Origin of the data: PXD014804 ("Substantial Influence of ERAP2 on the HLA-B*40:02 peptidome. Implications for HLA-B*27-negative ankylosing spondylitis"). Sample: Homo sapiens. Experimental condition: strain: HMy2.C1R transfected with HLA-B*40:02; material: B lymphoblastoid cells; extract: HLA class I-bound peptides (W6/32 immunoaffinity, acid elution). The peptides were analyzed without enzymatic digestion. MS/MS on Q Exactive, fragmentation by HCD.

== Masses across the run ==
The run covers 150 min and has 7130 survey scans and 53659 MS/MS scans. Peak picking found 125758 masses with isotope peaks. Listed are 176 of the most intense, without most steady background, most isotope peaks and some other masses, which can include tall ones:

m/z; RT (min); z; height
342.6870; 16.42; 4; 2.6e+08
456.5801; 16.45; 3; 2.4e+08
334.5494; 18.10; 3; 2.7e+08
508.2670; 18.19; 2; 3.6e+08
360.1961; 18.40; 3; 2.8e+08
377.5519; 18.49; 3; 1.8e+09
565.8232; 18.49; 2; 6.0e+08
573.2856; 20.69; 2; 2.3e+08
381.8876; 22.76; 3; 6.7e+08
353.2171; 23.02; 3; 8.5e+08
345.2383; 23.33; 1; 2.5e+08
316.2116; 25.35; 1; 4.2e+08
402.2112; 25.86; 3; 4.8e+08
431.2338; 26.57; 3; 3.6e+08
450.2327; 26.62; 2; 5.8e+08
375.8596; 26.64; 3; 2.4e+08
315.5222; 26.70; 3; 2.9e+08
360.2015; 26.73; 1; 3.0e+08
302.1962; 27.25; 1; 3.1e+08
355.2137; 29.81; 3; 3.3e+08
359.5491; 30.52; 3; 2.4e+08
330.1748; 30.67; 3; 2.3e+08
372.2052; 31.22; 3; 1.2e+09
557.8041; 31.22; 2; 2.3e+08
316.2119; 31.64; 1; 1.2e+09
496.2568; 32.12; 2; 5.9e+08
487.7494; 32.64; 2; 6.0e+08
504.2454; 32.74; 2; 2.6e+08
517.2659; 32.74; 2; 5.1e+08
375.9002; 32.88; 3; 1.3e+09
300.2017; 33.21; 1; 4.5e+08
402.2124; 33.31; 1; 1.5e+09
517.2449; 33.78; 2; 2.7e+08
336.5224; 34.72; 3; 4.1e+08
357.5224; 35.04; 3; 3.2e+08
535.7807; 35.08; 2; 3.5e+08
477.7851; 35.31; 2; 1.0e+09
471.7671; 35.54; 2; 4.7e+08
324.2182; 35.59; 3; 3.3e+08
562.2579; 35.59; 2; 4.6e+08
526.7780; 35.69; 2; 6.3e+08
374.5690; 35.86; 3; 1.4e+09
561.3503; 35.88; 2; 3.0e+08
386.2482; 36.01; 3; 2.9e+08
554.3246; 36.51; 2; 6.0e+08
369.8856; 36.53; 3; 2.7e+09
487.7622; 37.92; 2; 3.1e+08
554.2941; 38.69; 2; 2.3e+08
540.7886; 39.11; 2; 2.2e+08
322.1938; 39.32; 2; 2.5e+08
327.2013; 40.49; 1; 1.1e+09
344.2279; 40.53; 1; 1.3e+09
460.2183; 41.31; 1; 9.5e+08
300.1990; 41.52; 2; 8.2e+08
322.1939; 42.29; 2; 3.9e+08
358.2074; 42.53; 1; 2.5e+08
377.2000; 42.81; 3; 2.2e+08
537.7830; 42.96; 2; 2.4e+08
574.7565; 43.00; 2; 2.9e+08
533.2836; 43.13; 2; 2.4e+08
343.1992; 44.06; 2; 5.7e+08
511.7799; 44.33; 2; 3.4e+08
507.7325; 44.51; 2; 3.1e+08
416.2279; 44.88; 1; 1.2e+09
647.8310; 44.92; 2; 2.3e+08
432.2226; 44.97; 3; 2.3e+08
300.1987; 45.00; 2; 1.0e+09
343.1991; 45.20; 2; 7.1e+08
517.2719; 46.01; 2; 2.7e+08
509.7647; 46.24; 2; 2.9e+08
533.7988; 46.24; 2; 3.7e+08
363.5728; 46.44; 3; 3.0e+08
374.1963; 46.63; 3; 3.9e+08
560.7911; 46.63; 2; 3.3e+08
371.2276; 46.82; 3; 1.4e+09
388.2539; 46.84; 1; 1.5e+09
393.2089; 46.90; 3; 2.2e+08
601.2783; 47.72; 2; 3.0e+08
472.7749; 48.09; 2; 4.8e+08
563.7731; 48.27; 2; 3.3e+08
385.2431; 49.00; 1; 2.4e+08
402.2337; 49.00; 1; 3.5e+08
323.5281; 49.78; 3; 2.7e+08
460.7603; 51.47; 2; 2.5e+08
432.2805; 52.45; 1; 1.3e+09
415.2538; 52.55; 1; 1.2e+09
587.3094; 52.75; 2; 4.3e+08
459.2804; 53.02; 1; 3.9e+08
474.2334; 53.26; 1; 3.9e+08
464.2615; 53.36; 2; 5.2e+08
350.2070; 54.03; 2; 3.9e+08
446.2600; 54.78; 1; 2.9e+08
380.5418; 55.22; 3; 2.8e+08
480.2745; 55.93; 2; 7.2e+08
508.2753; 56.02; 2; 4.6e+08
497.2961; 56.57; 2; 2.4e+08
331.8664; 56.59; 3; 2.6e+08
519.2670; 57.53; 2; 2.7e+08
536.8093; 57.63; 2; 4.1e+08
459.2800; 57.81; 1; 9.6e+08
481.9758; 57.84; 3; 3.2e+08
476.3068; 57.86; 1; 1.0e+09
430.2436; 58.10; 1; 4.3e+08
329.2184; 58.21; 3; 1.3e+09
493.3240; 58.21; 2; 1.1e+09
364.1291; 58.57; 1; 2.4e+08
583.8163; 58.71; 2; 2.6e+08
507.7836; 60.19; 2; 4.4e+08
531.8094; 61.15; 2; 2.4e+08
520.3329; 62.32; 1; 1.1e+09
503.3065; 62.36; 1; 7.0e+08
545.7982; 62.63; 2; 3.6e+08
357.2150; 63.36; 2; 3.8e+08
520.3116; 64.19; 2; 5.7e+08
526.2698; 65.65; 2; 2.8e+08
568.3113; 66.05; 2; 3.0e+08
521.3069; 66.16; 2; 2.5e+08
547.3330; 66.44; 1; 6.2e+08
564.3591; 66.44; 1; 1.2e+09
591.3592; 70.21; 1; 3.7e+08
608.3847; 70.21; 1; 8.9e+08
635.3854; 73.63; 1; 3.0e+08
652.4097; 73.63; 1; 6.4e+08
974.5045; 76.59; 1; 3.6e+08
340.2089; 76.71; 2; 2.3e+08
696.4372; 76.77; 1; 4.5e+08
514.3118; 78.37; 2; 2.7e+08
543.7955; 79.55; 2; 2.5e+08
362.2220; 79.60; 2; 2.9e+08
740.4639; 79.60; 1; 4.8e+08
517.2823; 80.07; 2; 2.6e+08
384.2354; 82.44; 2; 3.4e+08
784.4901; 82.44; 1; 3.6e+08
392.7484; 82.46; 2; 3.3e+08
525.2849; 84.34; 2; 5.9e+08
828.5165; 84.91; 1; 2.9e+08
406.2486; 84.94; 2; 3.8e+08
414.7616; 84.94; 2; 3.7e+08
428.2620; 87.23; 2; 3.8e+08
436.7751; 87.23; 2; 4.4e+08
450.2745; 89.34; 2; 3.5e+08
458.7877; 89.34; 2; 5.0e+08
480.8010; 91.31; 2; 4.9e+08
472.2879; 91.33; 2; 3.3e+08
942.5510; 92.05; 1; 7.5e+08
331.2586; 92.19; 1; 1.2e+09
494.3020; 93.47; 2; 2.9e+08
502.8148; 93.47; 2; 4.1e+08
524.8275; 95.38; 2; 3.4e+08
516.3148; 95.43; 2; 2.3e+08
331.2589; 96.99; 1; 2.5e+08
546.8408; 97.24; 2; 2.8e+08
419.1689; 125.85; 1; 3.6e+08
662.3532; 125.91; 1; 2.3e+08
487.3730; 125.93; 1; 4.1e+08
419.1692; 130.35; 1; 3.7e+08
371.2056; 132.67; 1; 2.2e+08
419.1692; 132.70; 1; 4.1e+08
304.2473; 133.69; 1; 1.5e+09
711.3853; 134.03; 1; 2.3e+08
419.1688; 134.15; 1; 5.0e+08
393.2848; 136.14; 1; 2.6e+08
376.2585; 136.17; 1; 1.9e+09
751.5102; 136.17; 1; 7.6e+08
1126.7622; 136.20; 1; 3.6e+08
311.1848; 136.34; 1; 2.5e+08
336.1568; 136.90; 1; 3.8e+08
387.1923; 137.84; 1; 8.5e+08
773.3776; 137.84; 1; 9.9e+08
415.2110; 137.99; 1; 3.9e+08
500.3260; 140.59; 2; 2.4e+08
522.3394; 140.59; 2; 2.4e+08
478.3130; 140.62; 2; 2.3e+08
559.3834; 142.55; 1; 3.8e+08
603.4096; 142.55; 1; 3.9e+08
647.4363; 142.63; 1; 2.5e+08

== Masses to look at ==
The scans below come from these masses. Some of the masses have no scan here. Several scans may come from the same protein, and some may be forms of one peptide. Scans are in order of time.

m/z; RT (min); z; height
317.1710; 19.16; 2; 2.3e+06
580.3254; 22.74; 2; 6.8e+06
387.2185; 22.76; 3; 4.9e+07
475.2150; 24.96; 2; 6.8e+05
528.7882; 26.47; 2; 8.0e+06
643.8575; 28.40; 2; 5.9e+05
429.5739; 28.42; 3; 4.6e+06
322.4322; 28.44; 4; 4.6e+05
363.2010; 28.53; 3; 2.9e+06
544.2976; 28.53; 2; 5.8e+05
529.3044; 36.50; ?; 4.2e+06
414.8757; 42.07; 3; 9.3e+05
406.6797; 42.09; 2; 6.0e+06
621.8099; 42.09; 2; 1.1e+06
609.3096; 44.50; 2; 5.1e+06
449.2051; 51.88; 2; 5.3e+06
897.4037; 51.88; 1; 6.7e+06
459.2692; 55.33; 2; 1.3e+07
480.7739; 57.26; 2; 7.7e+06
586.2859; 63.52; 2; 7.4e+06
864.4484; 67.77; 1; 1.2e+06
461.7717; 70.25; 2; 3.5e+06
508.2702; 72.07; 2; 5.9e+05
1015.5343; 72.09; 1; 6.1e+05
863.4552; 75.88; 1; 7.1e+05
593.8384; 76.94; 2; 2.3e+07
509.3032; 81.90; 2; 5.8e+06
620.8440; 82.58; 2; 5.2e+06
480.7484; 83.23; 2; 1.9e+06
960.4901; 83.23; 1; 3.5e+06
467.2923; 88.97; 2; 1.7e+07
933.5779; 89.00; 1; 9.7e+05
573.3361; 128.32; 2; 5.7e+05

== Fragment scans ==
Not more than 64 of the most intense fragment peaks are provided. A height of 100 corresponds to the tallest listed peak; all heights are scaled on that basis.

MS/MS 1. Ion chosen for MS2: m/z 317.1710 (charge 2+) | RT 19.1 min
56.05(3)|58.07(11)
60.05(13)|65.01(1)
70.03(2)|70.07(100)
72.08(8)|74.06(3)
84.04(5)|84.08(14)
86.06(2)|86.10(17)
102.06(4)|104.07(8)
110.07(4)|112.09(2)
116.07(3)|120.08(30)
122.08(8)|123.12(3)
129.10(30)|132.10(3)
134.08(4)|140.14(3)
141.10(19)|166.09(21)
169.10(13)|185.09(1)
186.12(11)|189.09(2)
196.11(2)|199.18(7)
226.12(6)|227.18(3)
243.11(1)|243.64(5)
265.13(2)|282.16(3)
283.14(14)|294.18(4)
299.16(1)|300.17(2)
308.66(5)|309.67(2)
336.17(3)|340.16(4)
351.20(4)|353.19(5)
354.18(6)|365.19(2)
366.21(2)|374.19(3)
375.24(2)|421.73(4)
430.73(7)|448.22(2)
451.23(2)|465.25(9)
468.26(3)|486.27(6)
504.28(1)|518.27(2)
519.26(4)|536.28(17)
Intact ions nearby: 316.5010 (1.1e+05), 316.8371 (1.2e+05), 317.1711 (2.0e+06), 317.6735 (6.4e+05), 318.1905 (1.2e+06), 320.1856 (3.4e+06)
Call: no confident match

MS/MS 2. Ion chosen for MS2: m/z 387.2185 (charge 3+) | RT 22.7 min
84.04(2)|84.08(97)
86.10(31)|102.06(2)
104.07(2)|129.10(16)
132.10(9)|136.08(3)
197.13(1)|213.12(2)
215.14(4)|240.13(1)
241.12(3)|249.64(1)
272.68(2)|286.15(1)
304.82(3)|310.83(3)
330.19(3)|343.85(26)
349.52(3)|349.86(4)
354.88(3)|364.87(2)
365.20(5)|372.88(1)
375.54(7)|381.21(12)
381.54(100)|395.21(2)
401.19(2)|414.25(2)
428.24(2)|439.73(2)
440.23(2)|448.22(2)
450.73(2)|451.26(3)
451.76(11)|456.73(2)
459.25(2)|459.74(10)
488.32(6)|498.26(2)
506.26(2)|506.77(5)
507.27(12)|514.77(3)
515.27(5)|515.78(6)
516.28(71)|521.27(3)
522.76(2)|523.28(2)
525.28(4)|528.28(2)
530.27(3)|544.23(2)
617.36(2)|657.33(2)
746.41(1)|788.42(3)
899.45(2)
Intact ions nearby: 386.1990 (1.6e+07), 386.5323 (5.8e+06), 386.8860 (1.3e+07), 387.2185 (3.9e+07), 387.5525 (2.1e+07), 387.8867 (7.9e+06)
Call: KEREETRVL (high, 99%)
Matched peaks:
precursor-NH3+++ 381.54
imm(K-NH3) 84.08
y8++ 516.28
imm(L/I) 86.10
y8-H2O++ 507.27
y7++ 451.76
y1+ 132.10
y4+ 488.32
b4-H2O+ 525.28
b8++ 514.77
b2-NH3+ 241.12
imm(E) 102.06
b3+ 414.25
b8-NH3++ 506.26
y5+ 617.36
int EREE 544.23
b7-NH3++ 456.73
imm(E-H2O) 84.04
y6+ 746.41
b2-H2O+ 240.13
int ER 286.15

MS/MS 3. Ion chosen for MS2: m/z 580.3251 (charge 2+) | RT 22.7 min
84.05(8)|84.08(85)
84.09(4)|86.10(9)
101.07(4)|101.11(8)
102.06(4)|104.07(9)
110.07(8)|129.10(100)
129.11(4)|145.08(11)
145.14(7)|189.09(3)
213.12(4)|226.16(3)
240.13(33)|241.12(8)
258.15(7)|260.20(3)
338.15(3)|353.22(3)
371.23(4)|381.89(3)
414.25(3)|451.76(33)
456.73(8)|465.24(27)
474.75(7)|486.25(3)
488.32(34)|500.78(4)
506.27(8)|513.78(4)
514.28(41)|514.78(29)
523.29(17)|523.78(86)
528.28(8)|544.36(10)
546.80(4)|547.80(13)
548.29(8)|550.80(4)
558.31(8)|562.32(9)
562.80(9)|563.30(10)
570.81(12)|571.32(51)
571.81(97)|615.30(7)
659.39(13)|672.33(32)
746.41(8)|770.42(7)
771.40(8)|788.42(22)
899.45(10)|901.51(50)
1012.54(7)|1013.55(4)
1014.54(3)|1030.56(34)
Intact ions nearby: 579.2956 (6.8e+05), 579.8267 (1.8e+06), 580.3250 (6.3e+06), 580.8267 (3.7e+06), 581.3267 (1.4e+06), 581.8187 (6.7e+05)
Same neutral mass as scan 2, in a different charge state and at about the same time. The peaks in common include that scan's b3+, b8++, y4+, y6+ and y7++.
Call: KEREETRVL (high, 99%)
Matched peaks:
precursor-NH3++ 571.81
imm(K-NH3) 84.08
precursor-H2O++ 571.32
y4+ 488.32
b2-H2O+ 240.13
y7++ 451.76
b5+ 672.33
b8++ 514.78
b7++ 465.24
imm(L/I) 86.10
imm(E-H2O) 84.05
b2-NH3+ 241.12
a1+ 101.11
b8-NH3++ 506.27
y6+ 746.41
b7-NH3++ 456.73
b2+ 258.15
imm(R) 129.11
y8-H2O+ 1013.55
imm(E) 102.06
b3+ 414.25

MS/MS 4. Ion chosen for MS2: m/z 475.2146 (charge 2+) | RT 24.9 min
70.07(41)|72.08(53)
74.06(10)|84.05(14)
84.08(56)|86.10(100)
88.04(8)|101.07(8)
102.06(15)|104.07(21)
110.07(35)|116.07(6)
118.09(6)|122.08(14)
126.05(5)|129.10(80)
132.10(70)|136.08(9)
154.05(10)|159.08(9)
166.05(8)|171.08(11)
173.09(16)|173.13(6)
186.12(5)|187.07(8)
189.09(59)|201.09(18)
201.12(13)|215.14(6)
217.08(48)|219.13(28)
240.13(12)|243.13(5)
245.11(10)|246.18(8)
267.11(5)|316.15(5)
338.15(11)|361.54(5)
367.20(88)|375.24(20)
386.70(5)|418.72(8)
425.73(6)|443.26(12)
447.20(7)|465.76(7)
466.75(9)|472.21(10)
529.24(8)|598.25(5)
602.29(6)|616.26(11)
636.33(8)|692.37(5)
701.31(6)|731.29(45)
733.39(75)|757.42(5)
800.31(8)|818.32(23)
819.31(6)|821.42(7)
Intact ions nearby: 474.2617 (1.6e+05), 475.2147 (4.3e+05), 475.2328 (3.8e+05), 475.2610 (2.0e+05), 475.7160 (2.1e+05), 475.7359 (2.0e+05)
Call: READGSDSL (medium, 80%); else RENESDSL (very low, 15%)
The fragments do not clearly separate these candidates.
Matched peaks for the first candidate:
imm(L/I) 86.10
y1+ 132.10
b7+ 731.29
y2+ 219.13
b8+ 818.32
imm(E) 102.06
imm(E-H2O) 84.05
y2-H2O+ 201.12
b6+ 616.26
b4+ 472.21
b5+ 529.24
b8-H2O+ 800.31
imm(D) 88.04
y3-H2O+ 316.15
b6-H2O+ 598.25

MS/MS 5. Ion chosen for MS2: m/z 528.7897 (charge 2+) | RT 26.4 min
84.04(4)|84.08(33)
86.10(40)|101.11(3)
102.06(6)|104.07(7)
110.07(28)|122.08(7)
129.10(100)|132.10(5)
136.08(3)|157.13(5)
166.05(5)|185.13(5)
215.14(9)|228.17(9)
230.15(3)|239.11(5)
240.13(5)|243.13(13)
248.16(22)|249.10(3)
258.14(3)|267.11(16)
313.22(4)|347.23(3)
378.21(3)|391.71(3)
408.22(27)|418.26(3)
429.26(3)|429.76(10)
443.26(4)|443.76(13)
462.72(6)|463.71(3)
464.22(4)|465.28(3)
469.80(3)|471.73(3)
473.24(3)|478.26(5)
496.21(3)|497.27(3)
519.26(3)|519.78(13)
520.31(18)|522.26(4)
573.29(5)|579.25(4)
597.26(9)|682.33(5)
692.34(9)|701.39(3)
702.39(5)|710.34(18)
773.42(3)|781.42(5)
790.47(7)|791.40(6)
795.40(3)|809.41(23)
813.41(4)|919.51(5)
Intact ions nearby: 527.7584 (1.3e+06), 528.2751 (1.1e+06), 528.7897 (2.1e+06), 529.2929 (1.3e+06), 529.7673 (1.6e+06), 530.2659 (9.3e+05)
Call: HETQTLVKT (high, 99%)
Matched peaks:
imm(L/I) 86.10
imm(K-NH3) 84.08
imm(H) 110.07
b7+ 809.41
y2+ 248.16
b6+ 710.34
b2+ 267.11
precursor-H2O++ 519.78
b5+ 597.26
b6-H2O+ 692.34
y7+ 790.47
y1-H2O+ 102.06
y8+ 919.51
a2+ 239.11
a7+ 781.42
b5-H2O+ 579.25
imm(E-H2O) 84.04
b2-H2O+ 249.10
y2-H2O+ 230.15
y3+ 347.23
imm(K) 101.11

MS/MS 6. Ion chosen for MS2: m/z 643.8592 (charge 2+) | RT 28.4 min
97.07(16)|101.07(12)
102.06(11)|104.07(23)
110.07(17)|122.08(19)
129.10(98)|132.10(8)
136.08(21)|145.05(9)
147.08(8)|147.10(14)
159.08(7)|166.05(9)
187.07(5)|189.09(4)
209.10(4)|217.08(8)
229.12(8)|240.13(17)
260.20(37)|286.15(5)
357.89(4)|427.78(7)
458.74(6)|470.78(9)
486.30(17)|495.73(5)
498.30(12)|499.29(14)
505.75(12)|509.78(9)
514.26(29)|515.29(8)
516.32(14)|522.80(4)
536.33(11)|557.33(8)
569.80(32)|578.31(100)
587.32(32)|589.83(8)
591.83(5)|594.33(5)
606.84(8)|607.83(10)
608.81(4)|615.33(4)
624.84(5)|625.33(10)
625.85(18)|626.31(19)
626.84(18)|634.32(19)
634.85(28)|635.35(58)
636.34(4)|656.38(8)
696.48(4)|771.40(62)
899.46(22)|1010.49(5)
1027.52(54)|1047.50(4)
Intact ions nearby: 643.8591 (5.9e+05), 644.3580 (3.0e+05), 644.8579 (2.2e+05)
Call: KERELDQQKL (high, 99%)
Matched peaks:
b9++ 578.31
b6+ 771.40
precursor-NH3++ 635.35
b8+ 1027.52
y2+ 260.20
b9-NH3++ 569.80
b8++ 514.26
precursor-H2O++ 634.85
b7+ 899.46
b2-H2O+ 240.13
y4-NH3+ 499.29
y4+ 516.32
imm(Q) 101.07
y4-H2O+ 498.30
b8-NH3++ 505.75
imm(E) 102.06
b5+ 656.38
int LD 229.12
y1+ 132.10
y8++ 515.29
int ER 286.15
b8-NH3+ 1010.49

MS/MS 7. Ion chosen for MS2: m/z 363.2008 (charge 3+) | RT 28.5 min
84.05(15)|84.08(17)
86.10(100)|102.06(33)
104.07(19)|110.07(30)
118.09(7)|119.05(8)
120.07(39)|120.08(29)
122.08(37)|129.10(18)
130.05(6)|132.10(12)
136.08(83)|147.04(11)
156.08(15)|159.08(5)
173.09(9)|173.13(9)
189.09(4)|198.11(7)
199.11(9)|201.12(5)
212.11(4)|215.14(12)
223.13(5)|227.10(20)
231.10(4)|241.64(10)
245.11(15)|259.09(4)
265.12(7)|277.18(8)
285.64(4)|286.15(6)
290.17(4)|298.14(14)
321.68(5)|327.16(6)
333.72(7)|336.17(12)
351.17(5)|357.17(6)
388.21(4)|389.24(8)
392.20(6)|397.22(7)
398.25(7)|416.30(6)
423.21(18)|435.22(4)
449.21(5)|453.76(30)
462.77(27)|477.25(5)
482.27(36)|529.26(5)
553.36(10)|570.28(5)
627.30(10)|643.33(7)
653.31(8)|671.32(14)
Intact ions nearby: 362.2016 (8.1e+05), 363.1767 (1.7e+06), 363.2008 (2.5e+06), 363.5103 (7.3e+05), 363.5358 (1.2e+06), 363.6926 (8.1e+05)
Call: YEEIHRKL (high, 99%)
Matched peaks:
imm(L/I) 86.10
imm(Y) 136.08
imm(E) 102.06
imm(H) 110.07
y7-H2O++ 453.76
y7++ 462.77
imm(K-NH3) 84.08
imm(E-H2O) 84.05
y1+ 132.10
y4+ 553.36
y4++ 277.18
y6-H2O++ 389.24
a2+ 265.12
y6++ 398.25
y5++ 333.72
y3+ 416.30

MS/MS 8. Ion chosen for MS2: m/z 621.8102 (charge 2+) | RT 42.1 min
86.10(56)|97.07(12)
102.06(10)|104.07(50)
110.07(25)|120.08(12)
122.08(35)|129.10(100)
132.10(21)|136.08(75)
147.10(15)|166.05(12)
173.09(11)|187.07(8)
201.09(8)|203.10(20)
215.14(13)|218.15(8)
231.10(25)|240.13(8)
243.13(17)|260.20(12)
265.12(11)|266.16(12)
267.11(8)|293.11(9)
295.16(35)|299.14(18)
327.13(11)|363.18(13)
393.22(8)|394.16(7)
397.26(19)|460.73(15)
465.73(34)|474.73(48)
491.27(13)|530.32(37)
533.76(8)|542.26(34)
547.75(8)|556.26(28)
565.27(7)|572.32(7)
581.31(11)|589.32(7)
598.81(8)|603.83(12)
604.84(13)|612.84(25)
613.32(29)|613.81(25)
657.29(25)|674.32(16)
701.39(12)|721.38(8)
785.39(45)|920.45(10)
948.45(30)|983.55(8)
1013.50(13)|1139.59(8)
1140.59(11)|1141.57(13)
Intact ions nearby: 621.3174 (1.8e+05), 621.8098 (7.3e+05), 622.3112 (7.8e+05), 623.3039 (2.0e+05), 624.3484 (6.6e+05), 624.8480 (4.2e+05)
Call: REQNEKYYL (high, 99%)
Matched peaks:
imm(Y) 136.08
imm(L/I) 86.10
b7++ 474.73
b6+ 785.39
y2+ 295.16
b7-H2O++ 465.73
b7+ 948.45
b8++ 556.26
b5+ 657.29
y1+ 132.10
imm(E) 102.06
b8-NH3++ 547.75

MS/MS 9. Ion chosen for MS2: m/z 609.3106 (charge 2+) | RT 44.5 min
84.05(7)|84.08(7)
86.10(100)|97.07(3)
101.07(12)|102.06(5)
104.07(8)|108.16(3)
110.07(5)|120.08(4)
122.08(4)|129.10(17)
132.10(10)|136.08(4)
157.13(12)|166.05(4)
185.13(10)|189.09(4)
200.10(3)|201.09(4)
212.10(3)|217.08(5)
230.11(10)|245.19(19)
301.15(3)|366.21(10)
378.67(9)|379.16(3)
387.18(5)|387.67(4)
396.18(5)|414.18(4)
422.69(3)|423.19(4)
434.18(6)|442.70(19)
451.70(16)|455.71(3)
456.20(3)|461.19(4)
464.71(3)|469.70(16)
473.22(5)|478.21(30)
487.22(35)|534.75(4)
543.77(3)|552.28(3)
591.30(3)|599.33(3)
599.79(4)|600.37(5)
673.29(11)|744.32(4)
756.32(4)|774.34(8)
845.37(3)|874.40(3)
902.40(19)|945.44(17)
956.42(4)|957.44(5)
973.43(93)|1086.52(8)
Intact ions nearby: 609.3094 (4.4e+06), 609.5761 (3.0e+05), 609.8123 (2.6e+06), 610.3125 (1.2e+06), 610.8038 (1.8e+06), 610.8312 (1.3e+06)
Call: GERDSQTQAIL (high, 99%)
Matched peaks:
imm(L/I) 86.10
b9+ 973.43
b9++ 487.22
b9-H2O++ 478.21
y2+ 245.19
b8+ 902.40
b8-H2O++ 442.70
a9+ 945.44
b8++ 451.70
imm(Q) 101.07
int AI-CO 157.13
b6+ 673.29
int AI 185.13
int QT 230.11
y1+ 132.10
b7-H2O++ 378.67
b10+ 1086.52
b7+ 774.34
imm(E-H2O) 84.05
imm(E) 102.06
b9-NH3+ 956.42
b7++ 387.67
b10-H2O++ 534.75
int TQA 301.15
int QT-H2O 212.10
b7-NH3++ 379.16
b10++ 543.77
a8+ 874.40
int QA 200.10

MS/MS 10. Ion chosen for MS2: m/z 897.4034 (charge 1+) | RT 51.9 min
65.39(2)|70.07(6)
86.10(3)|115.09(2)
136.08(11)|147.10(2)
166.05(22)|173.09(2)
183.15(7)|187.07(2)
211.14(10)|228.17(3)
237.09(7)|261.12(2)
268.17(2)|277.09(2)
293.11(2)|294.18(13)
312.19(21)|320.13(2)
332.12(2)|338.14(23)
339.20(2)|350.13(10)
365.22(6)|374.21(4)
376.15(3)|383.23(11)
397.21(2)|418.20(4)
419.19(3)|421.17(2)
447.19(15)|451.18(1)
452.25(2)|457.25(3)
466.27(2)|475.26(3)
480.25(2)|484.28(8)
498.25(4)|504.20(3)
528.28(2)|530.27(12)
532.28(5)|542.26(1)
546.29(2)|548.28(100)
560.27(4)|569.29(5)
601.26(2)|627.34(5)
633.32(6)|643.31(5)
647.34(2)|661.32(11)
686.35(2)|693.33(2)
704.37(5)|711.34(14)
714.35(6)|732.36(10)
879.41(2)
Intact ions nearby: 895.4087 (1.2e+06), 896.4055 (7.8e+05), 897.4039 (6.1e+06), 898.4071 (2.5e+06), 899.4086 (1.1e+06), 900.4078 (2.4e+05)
Call: GEYPLTAM(ox) (high, 99%)
Matched peaks:
y5+ 548.28
y3+ 338.14
y1+ 166.05
int PLT 312.19
b4+ 447.19
y6+ 711.34
int PLT-H2O 294.18
y5-H2O+ 530.27
imm(Y) 136.08
int PLTA 383.23
b6+ 661.32
b7+ 732.36
int PL 211.14
b3+ 350.13
y5-CH4SO+ 484.28
int PL-CO 183.15
y2+ 237.09
b7-H2O+ 714.35
a6+ 633.32
imm(P) 70.07
a5+ 532.28
b6-H2O+ 643.31
a7+ 704.37
int YPL 374.21
b5+ 560.27
int YPLT 475.26
imm(L/I) 86.10
a4+ 419.19
b2+ 187.07
int EY 293.11
int YP 261.12
y2-CH4SO+ 173.09
y6-CH4SO+ 647.34
y3-H2O+ 320.13
y6-H2O+ 693.33
b5-H2O+ 542.26

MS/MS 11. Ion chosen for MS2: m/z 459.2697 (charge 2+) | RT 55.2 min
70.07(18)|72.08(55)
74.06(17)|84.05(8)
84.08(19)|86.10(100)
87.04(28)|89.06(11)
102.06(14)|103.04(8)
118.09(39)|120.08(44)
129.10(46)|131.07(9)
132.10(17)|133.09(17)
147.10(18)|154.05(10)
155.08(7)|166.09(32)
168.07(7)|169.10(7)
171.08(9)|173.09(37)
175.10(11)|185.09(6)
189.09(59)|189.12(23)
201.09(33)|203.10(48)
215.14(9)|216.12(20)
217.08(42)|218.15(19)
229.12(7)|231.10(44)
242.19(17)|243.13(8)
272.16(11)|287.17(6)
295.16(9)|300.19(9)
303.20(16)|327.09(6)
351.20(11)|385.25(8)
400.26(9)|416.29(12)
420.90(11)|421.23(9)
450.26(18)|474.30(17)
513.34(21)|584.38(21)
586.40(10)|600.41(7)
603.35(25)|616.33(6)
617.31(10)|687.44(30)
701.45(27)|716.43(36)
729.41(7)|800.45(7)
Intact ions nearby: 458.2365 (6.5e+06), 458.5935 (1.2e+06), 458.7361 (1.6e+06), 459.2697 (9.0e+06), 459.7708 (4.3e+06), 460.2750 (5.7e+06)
Call: TETGILKGV (fairly high, 90%)
Matched peaks:
imm(L/I) 86.10
imm(V) 72.08
a2+ 203.10
b2+ 231.10
y1+ 118.09
y7+ 687.44
imm(K-NH3) 84.08
precursor-H2O++ 450.26
a1+ 74.06
y3+ 303.20
imm(E) 102.06
y4+ 416.29
int TGI 272.16
y6+ 586.40
imm(E-H2O) 84.05
int TGIL 385.25
b8+ 800.45

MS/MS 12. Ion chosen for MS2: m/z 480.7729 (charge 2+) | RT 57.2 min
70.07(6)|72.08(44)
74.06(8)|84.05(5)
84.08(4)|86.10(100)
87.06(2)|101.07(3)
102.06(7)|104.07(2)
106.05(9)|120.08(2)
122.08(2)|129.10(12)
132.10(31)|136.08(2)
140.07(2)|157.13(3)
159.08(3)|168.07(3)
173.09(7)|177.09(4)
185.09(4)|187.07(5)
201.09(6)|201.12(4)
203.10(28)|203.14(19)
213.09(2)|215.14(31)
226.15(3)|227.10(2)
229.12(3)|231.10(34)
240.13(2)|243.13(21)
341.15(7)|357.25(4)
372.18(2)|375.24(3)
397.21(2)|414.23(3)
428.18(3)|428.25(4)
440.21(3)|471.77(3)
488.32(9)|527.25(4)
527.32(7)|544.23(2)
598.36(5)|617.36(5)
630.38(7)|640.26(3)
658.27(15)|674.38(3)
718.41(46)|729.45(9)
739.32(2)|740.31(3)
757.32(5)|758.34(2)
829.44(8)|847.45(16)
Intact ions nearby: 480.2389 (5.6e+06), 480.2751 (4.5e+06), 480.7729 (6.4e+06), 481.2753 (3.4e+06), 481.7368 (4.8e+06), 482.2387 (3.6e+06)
Call: IETELRSL (high, 99%)
Matched peaks:
imm(L/I) 86.10
y6+ 718.41
int ET 231.10
y1+ 132.10
a2+ 215.14
int ET-CO 203.10
b2+ 243.13
y7+ 847.45
y4+ 488.32
b7+ 829.44
imm(T) 74.06
imm(E) 102.06
y5+ 617.36
imm(E-H2O) 84.05
y2-H2O+ 201.12
y3+ 375.24
precursor-H2O++ 471.77
int ET-H2O 213.09

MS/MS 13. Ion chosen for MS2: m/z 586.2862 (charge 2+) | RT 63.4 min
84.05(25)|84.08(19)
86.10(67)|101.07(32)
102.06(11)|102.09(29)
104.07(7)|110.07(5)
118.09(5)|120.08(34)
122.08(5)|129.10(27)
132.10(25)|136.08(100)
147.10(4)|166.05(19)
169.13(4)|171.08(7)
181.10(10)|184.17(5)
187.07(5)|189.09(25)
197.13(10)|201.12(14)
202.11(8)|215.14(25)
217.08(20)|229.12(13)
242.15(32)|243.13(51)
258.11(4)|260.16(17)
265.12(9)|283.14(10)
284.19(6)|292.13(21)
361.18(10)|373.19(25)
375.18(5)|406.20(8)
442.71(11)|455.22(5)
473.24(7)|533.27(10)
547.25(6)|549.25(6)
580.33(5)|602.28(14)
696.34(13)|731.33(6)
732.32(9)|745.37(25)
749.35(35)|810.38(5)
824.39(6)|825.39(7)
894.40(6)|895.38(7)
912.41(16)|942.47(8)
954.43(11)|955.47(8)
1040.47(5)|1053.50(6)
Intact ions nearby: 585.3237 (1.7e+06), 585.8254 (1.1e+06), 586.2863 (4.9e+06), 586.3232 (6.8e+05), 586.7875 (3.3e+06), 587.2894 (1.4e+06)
Call: SEKQEFYQL (high, 99%)
Matched peaks:
imm(Y) 136.08
imm(L/I) 86.10
y2-NH3+ 243.13
b6+ 749.35
imm(F) 120.08
y2-H2O+ 242.15
imm(Q) 101.07
a2+ 189.09
imm(E-H2O) 84.05
y1+ 132.10
int YQ 292.13
b2+ 217.08
imm(K-NH3) 84.08
y2+ 260.16
b7+ 912.41
b5+ 602.28
imm(E) 102.06
int KQEF 533.27
b6-NH3+ 732.32
y3-NH3+ 406.20
b4+ 473.24
b7-NH3+ 895.38
b7-H2O+ 894.40
b6-H2O+ 731.33
b6++ 375.18
b8+ 1040.47
b4-H2O+ 455.22
int QE 258.11

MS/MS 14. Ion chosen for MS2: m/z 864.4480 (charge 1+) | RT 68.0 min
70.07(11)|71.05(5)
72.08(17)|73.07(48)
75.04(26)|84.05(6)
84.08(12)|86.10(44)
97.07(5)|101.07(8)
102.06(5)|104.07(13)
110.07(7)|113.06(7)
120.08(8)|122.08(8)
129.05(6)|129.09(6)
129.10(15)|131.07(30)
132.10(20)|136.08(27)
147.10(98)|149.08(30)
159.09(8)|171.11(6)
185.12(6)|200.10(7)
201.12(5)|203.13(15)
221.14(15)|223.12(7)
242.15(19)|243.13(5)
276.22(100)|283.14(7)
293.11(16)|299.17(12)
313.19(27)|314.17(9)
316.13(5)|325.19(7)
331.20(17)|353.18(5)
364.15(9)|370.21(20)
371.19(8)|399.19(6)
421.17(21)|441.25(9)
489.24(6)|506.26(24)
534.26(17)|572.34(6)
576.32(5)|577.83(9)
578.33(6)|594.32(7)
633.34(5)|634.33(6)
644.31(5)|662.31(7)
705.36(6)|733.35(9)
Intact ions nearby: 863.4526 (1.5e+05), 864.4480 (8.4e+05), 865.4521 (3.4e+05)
Call: YEAGIQAL (high, 99%)
Matched peaks:
imm(L/I) 86.10
imm(Y) 136.08
y3-H2O+ 313.19
a5+ 506.26
b4+ 421.17
y1+ 132.10
int AGIQ 370.21
int AGI 242.15
y3+ 331.20
b5+ 534.26
b2+ 293.11
int GIQ 299.17
b7+ 733.35
b3+ 364.15
int EAGI 371.19
imm(Q) 101.07
b6+ 662.31
y6+ 572.34
a7+ 705.36
imm(E-H2O) 84.05
b6-H2O+ 644.31
imm(E) 102.06

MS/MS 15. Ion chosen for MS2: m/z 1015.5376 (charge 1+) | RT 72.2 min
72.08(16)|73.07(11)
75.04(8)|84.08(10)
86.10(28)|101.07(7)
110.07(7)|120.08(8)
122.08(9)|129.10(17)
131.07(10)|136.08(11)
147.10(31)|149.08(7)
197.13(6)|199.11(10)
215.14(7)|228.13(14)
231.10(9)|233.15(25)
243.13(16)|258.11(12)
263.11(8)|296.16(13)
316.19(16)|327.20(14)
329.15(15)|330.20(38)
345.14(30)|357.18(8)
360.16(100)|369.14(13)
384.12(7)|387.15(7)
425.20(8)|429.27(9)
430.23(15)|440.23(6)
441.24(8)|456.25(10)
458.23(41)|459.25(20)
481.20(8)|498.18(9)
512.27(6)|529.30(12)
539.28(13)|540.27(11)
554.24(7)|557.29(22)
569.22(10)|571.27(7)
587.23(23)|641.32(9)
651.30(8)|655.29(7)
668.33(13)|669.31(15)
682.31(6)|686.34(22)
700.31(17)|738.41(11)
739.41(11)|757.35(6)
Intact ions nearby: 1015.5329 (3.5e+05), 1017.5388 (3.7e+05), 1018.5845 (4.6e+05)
Call: TENLVEPTL (fairly high, 90%)
Matched peaks:
b4+ 458.23
y3+ 330.20
b3+ 345.14
imm(L/I) 86.10
y2+ 233.15
b5+ 557.29
b6+ 686.34
y4+ 459.25
imm(V) 72.08
b6-NH3+ 669.31
a4+ 430.23
int NLV 327.20
b5-H2O+ 539.28
b6-H2O+ 668.33
a5+ 529.30
b5-NH3+ 540.27
int ENLV 456.25
b2+ 231.10
int ENL 357.18
y2-H2O+ 215.14

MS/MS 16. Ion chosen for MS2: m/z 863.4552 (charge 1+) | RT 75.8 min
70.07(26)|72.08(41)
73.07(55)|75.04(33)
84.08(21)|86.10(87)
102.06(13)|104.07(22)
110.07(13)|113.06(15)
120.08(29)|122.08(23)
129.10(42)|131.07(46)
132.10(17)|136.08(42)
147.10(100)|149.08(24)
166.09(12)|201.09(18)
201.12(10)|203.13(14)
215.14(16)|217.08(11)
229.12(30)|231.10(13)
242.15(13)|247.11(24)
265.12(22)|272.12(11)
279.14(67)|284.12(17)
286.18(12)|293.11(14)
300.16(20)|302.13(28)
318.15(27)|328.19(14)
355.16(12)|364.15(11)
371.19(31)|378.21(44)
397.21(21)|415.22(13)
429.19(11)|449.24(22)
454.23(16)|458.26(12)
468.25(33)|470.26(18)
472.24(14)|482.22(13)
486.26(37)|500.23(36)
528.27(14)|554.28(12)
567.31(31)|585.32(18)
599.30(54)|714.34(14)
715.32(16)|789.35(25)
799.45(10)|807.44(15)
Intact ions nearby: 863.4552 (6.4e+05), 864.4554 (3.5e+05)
Call: AETIAVM(ox)L (high, 99%)
Matched peaks:
imm(L/I) 86.10
y2+ 279.14
y3+ 378.21
imm(V) 72.08
b5+ 486.26
b5-H2O+ 468.25
b6-H2O+ 567.31
b3+ 302.13
int AVM(ox) 318.15
y4+ 449.24
b4-H2O+ 397.21
b6+ 585.32
b2+ 201.09
y1+ 132.10
y2-CH4SO+ 215.14
b7-H2O+ 714.34
b4+ 415.22
imm(E) 102.06
a5+ 458.26
int TIA 286.18
precursor-CH4SO+ 799.45

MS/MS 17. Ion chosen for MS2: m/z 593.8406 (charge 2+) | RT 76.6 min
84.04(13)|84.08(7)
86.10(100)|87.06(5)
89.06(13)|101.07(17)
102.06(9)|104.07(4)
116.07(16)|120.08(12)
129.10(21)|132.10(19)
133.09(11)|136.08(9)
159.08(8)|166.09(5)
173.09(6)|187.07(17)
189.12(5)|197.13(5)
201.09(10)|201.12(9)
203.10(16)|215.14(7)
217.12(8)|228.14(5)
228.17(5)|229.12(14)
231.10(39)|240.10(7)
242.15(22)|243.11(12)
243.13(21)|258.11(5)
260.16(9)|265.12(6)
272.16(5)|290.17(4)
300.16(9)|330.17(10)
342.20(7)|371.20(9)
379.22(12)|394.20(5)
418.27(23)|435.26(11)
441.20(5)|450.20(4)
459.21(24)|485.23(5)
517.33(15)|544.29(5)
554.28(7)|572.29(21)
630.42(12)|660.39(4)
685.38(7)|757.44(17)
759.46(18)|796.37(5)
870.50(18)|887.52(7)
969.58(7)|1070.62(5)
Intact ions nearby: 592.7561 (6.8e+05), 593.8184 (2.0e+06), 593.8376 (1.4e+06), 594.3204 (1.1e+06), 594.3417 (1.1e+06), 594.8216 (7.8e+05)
Call: GEIQEIVKTGL (high, 99%)
Matched peaks:
imm(L/I) 86.10
y4+ 418.27
y1+ 132.10
y7+ 759.46
y8-NH3+ 870.50
imm(Q) 101.07
b2+ 187.07
y5+ 517.33
imm(E-H2O) 84.04
y6+ 630.42
y8-H2O++ 435.26
b3+ 300.16
imm(E) 102.06
a2+ 159.08
int EIV 342.20
y8+ 887.52
imm(K-NH3) 84.08
a3+ 272.16
y2+ 189.12
y3+ 290.17

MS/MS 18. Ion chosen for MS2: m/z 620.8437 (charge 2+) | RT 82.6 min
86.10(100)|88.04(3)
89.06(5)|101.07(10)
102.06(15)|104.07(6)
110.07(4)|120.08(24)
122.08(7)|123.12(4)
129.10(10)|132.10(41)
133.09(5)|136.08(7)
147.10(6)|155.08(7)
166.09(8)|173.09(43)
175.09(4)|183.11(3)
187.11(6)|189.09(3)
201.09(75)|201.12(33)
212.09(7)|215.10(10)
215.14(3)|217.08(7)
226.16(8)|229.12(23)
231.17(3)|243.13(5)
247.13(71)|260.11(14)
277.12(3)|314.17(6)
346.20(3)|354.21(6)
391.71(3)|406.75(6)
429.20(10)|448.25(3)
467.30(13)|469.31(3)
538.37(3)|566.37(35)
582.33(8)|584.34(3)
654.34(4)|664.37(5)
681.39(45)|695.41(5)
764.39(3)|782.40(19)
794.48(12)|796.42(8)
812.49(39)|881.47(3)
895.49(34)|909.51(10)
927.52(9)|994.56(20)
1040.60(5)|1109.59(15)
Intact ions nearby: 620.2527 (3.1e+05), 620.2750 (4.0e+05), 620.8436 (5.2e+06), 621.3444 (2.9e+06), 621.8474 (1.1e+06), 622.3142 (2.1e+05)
Call: AEIDPKQLVDI (high, 99%)
Matched peaks:
imm(L/I) 86.10
b2+ 201.09
y2+ 247.13
int PKQLVD 681.39
a2+ 173.09
y1+ 132.10
y7+ 812.49
int PKQLV 566.37
b8+ 895.49
y2-H2O+ 229.12
b9+ 994.56
b7+ 782.40
imm(E) 102.06
b10+ 1109.59
int PKQL 467.30
y7-H2O+ 794.48
y8-H2O+ 909.51
b4+ 429.20
imm(Q) 101.07
int VD 215.10
y8+ 927.52
int PK 226.16
b3+ 314.17
y7++ 406.75
int VD-CO 187.11
int PKQ 354.21
int EI 243.13
y9+ 1040.60
b6+ 654.34
b7-H2O+ 764.39
int EI-CO 215.14
y3+ 346.20
int KQLV 469.31
b8++ 448.25
b7++ 391.71
imm(D) 88.04

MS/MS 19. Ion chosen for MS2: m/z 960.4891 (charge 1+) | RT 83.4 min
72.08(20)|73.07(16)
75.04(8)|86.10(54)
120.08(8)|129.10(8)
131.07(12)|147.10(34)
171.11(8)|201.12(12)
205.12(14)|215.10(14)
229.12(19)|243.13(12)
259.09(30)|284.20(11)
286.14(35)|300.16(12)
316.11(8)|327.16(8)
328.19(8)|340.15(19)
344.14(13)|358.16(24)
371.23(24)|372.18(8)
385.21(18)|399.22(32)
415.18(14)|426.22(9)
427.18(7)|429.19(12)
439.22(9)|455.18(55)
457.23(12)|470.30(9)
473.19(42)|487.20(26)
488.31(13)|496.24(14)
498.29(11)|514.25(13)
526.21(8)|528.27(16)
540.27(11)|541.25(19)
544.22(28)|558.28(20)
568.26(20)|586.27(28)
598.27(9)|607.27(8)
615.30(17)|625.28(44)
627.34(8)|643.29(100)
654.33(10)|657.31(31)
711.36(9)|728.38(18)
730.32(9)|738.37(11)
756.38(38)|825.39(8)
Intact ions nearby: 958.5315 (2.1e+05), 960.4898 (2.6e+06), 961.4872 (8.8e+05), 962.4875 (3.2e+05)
Call: EEVDLGISV (high, 99%)
Matched peaks:
b6+ 643.29
b4-H2O+ 455.18
imm(L/I) 86.10
b6-H2O+ 625.28
b4+ 473.19
b7+ 756.38
int DLG 286.14
int DLGI 399.22
b2+ 259.09
b5+ 586.27
int LGIS 371.23
b3+ 358.16
b5-H2O+ 568.26
a5+ 558.28
imm(V) 72.08
int EV 229.12
int VDLG 385.21
a7+ 728.38
a6+ 615.30
int VD 215.10
y2+ 205.12
int EVD 344.14
y5+ 488.31
int EVDL 457.23
int IS 201.12
b7-H2O+ 738.37
int LGI 284.20
y5-H2O+ 470.30
int VDL 328.19
int LG 171.11
b8-H2O+ 825.39

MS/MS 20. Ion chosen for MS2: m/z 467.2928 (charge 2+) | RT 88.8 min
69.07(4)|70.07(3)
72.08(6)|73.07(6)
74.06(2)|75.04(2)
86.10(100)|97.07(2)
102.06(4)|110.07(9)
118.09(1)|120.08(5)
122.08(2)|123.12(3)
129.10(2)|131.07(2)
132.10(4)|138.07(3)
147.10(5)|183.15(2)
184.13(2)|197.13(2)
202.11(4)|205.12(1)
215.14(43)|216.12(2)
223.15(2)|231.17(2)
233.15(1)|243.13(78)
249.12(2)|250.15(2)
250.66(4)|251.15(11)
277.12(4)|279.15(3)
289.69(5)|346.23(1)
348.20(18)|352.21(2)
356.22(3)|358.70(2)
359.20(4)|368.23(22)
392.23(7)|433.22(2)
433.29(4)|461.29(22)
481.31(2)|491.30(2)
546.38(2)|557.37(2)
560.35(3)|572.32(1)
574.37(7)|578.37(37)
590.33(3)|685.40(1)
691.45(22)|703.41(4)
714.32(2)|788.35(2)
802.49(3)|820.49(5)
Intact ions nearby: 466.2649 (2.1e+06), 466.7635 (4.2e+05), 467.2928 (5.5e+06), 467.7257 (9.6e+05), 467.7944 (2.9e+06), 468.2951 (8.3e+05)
Call: IEIPIHIV (high, 98%)
Matched peaks:
imm(L/I) 86.10
b2+ 243.13
a2+ 215.14
y5+ 578.37
y3+ 368.23
int IPIH 461.29
y6+ 691.45
int PIH 348.20
int IH 251.15
imm(H) 110.07
imm(V) 72.08
y5++ 289.69
y7+ 820.49
b6+ 703.41
imm(E) 102.06
imm(P) 70.07
y7-H2O+ 802.49
b3+ 356.22
y4+ 481.31
y2+ 231.17
int IH-CO 223.15
b6++ 352.21
y1+ 118.09
b6-H2O+ 685.40
y6++ 346.23

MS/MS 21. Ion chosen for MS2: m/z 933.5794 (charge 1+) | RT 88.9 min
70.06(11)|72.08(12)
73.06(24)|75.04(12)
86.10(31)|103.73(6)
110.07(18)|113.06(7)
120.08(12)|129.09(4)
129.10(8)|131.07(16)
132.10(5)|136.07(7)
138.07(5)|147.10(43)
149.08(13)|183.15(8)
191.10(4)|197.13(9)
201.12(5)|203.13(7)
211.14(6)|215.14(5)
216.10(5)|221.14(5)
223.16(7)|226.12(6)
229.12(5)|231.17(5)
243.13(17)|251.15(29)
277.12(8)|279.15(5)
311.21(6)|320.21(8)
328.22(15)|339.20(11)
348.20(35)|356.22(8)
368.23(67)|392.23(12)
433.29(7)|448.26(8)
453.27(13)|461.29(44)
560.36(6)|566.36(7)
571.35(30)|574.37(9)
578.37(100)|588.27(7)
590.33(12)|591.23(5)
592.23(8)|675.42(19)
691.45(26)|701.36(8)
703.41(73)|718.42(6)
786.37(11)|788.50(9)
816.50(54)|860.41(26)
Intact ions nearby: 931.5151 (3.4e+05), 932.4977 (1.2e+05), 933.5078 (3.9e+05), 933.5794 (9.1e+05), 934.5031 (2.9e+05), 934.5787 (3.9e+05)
Same neutral mass as scan 20, at another charge and at about the same time. The peaks in common include that scan's b2+, b3+, b6+, y2+, y3+, y5+ and y6+.
Call: IEIPIHIV (fairly high, 90%)
Matched peaks:
y5+ 578.37
b6+ 703.41
y3+ 368.23
b7+ 816.50
int IPIH 461.29
int PIH 348.20
imm(L/I) 86.10
int IH 251.15
y6+ 691.45
a6+ 675.42
imm(H) 110.07
b2+ 243.13
a3+ 328.22
b4+ 453.27
imm(V) 72.08
imm(P) 70.06
a7+ 788.50
int IP-CO 183.15
b3+ 356.22
int IH-CO 223.16
b5+ 566.36
int IP 211.14
a2+ 215.14
y2+ 231.17

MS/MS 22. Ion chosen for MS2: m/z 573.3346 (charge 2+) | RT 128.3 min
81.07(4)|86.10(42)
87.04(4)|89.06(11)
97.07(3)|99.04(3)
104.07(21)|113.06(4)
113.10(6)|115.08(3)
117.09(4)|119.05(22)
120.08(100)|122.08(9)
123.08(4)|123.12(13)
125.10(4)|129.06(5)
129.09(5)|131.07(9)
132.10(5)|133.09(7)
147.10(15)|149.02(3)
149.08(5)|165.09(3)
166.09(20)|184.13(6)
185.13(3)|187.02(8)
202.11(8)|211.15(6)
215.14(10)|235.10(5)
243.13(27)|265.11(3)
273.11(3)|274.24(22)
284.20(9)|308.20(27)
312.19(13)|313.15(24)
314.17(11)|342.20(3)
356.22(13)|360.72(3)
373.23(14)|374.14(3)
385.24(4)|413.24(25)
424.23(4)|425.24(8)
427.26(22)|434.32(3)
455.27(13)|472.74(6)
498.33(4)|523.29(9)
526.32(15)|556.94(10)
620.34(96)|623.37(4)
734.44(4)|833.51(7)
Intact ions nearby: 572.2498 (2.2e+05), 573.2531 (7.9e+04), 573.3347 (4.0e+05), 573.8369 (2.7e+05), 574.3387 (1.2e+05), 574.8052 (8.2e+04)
Call: IEIAVPPLFF (high, 99%)
Matched peaks:
imm(F) 120.08
y5+ 620.34
imm(L/I) 86.10
b2+ 243.13
int PPL 308.20
int EIAV 413.24
y2+ 313.15
b4+ 427.26
y1+ 166.09
b5+ 526.32
b3+ 356.22
int PPLF 455.27
int EIA 314.17
a2+ 215.14
y4+ 523.29
int IAV 284.20
b8+ 833.51
int PL 211.15
b6+ 623.37
a5+ 498.33
int IA 185.13

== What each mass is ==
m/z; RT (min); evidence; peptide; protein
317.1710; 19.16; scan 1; unknown; -
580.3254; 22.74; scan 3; KEREETRVL; MTR
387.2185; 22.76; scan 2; KEREETRVL; MTR
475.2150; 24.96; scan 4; READGSDSL (uncertain); TUBG2 (or a close relative), if the peptide is right
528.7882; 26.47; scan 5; HETQTLVKT; COPB2
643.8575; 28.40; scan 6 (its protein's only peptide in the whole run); KERELDQQKL; E2F5 (rests on one peptide)
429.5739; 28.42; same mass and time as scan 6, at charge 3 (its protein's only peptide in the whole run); KERELDQQKL; E2F5 (rests on one peptide)
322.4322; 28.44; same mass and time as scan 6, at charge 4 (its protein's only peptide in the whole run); KERELDQQKL; E2F5 (rests on one peptide)
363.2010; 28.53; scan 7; YEEIHRKL; GPS1
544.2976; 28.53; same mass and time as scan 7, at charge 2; YEEIHRKL; GPS1
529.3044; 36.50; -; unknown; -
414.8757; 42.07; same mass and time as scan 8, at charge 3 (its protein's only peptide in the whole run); REQNEKYYL; SIN3A (rests on one peptide)
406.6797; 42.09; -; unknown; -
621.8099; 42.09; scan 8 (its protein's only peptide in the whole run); REQNEKYYL; SIN3A (rests on one peptide)
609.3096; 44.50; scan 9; GERDSQTQAIL; GPS1
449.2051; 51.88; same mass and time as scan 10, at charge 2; GEYPLTAM(ox); WDR74
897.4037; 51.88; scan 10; GEYPLTAM(ox); WDR74
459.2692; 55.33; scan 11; TETGILKGV; WDR74
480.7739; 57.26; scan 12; IETELRSL; WDR36
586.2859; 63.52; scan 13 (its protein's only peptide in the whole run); SEKQEFYQL; RANBP6 (rests on one peptide)
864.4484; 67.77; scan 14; YEAGIQAL; PPP1R9B
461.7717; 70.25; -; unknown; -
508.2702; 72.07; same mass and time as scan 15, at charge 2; TENLVEPTL; BLTP2
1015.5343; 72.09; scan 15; TENLVEPTL; BLTP2
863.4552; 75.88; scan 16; AETIAVM(ox)L; KIAA0586
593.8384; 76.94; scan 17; GEIQEIVKTGL; COPB2
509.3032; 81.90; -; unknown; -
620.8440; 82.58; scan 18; AEIDPKQLVDI; IFT81
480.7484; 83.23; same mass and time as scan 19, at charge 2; EEVDLGISV; BCAS1
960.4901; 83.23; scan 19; EEVDLGISV; BCAS1
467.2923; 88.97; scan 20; IEIPIHIV; BRCC3
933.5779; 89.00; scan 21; IEIPIHIV; BRCC3
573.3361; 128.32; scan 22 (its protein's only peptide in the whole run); IEIAVPPLFF; LMF2 (rests on one peptide)

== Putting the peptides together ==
- Scans 5 and 17: 2 peptides of Coatomer subunit beta' (COPB2, P35606). These scans cover residues 44-52 and 518-528 of its 906 residues.
- Scans 7 and 9: 2 peptides of COP9 signalosome complex subunit 1 (GPS1, Q13098). These scans cover residues 91-98 and 236-246 of its 491 residues.
- Scans 10 and 11: 2 peptides of WD repeat-containing protein 74 (WDR74, Q6RFH5). These scans cover residues 15-23 and 226-233 of its 385 residues.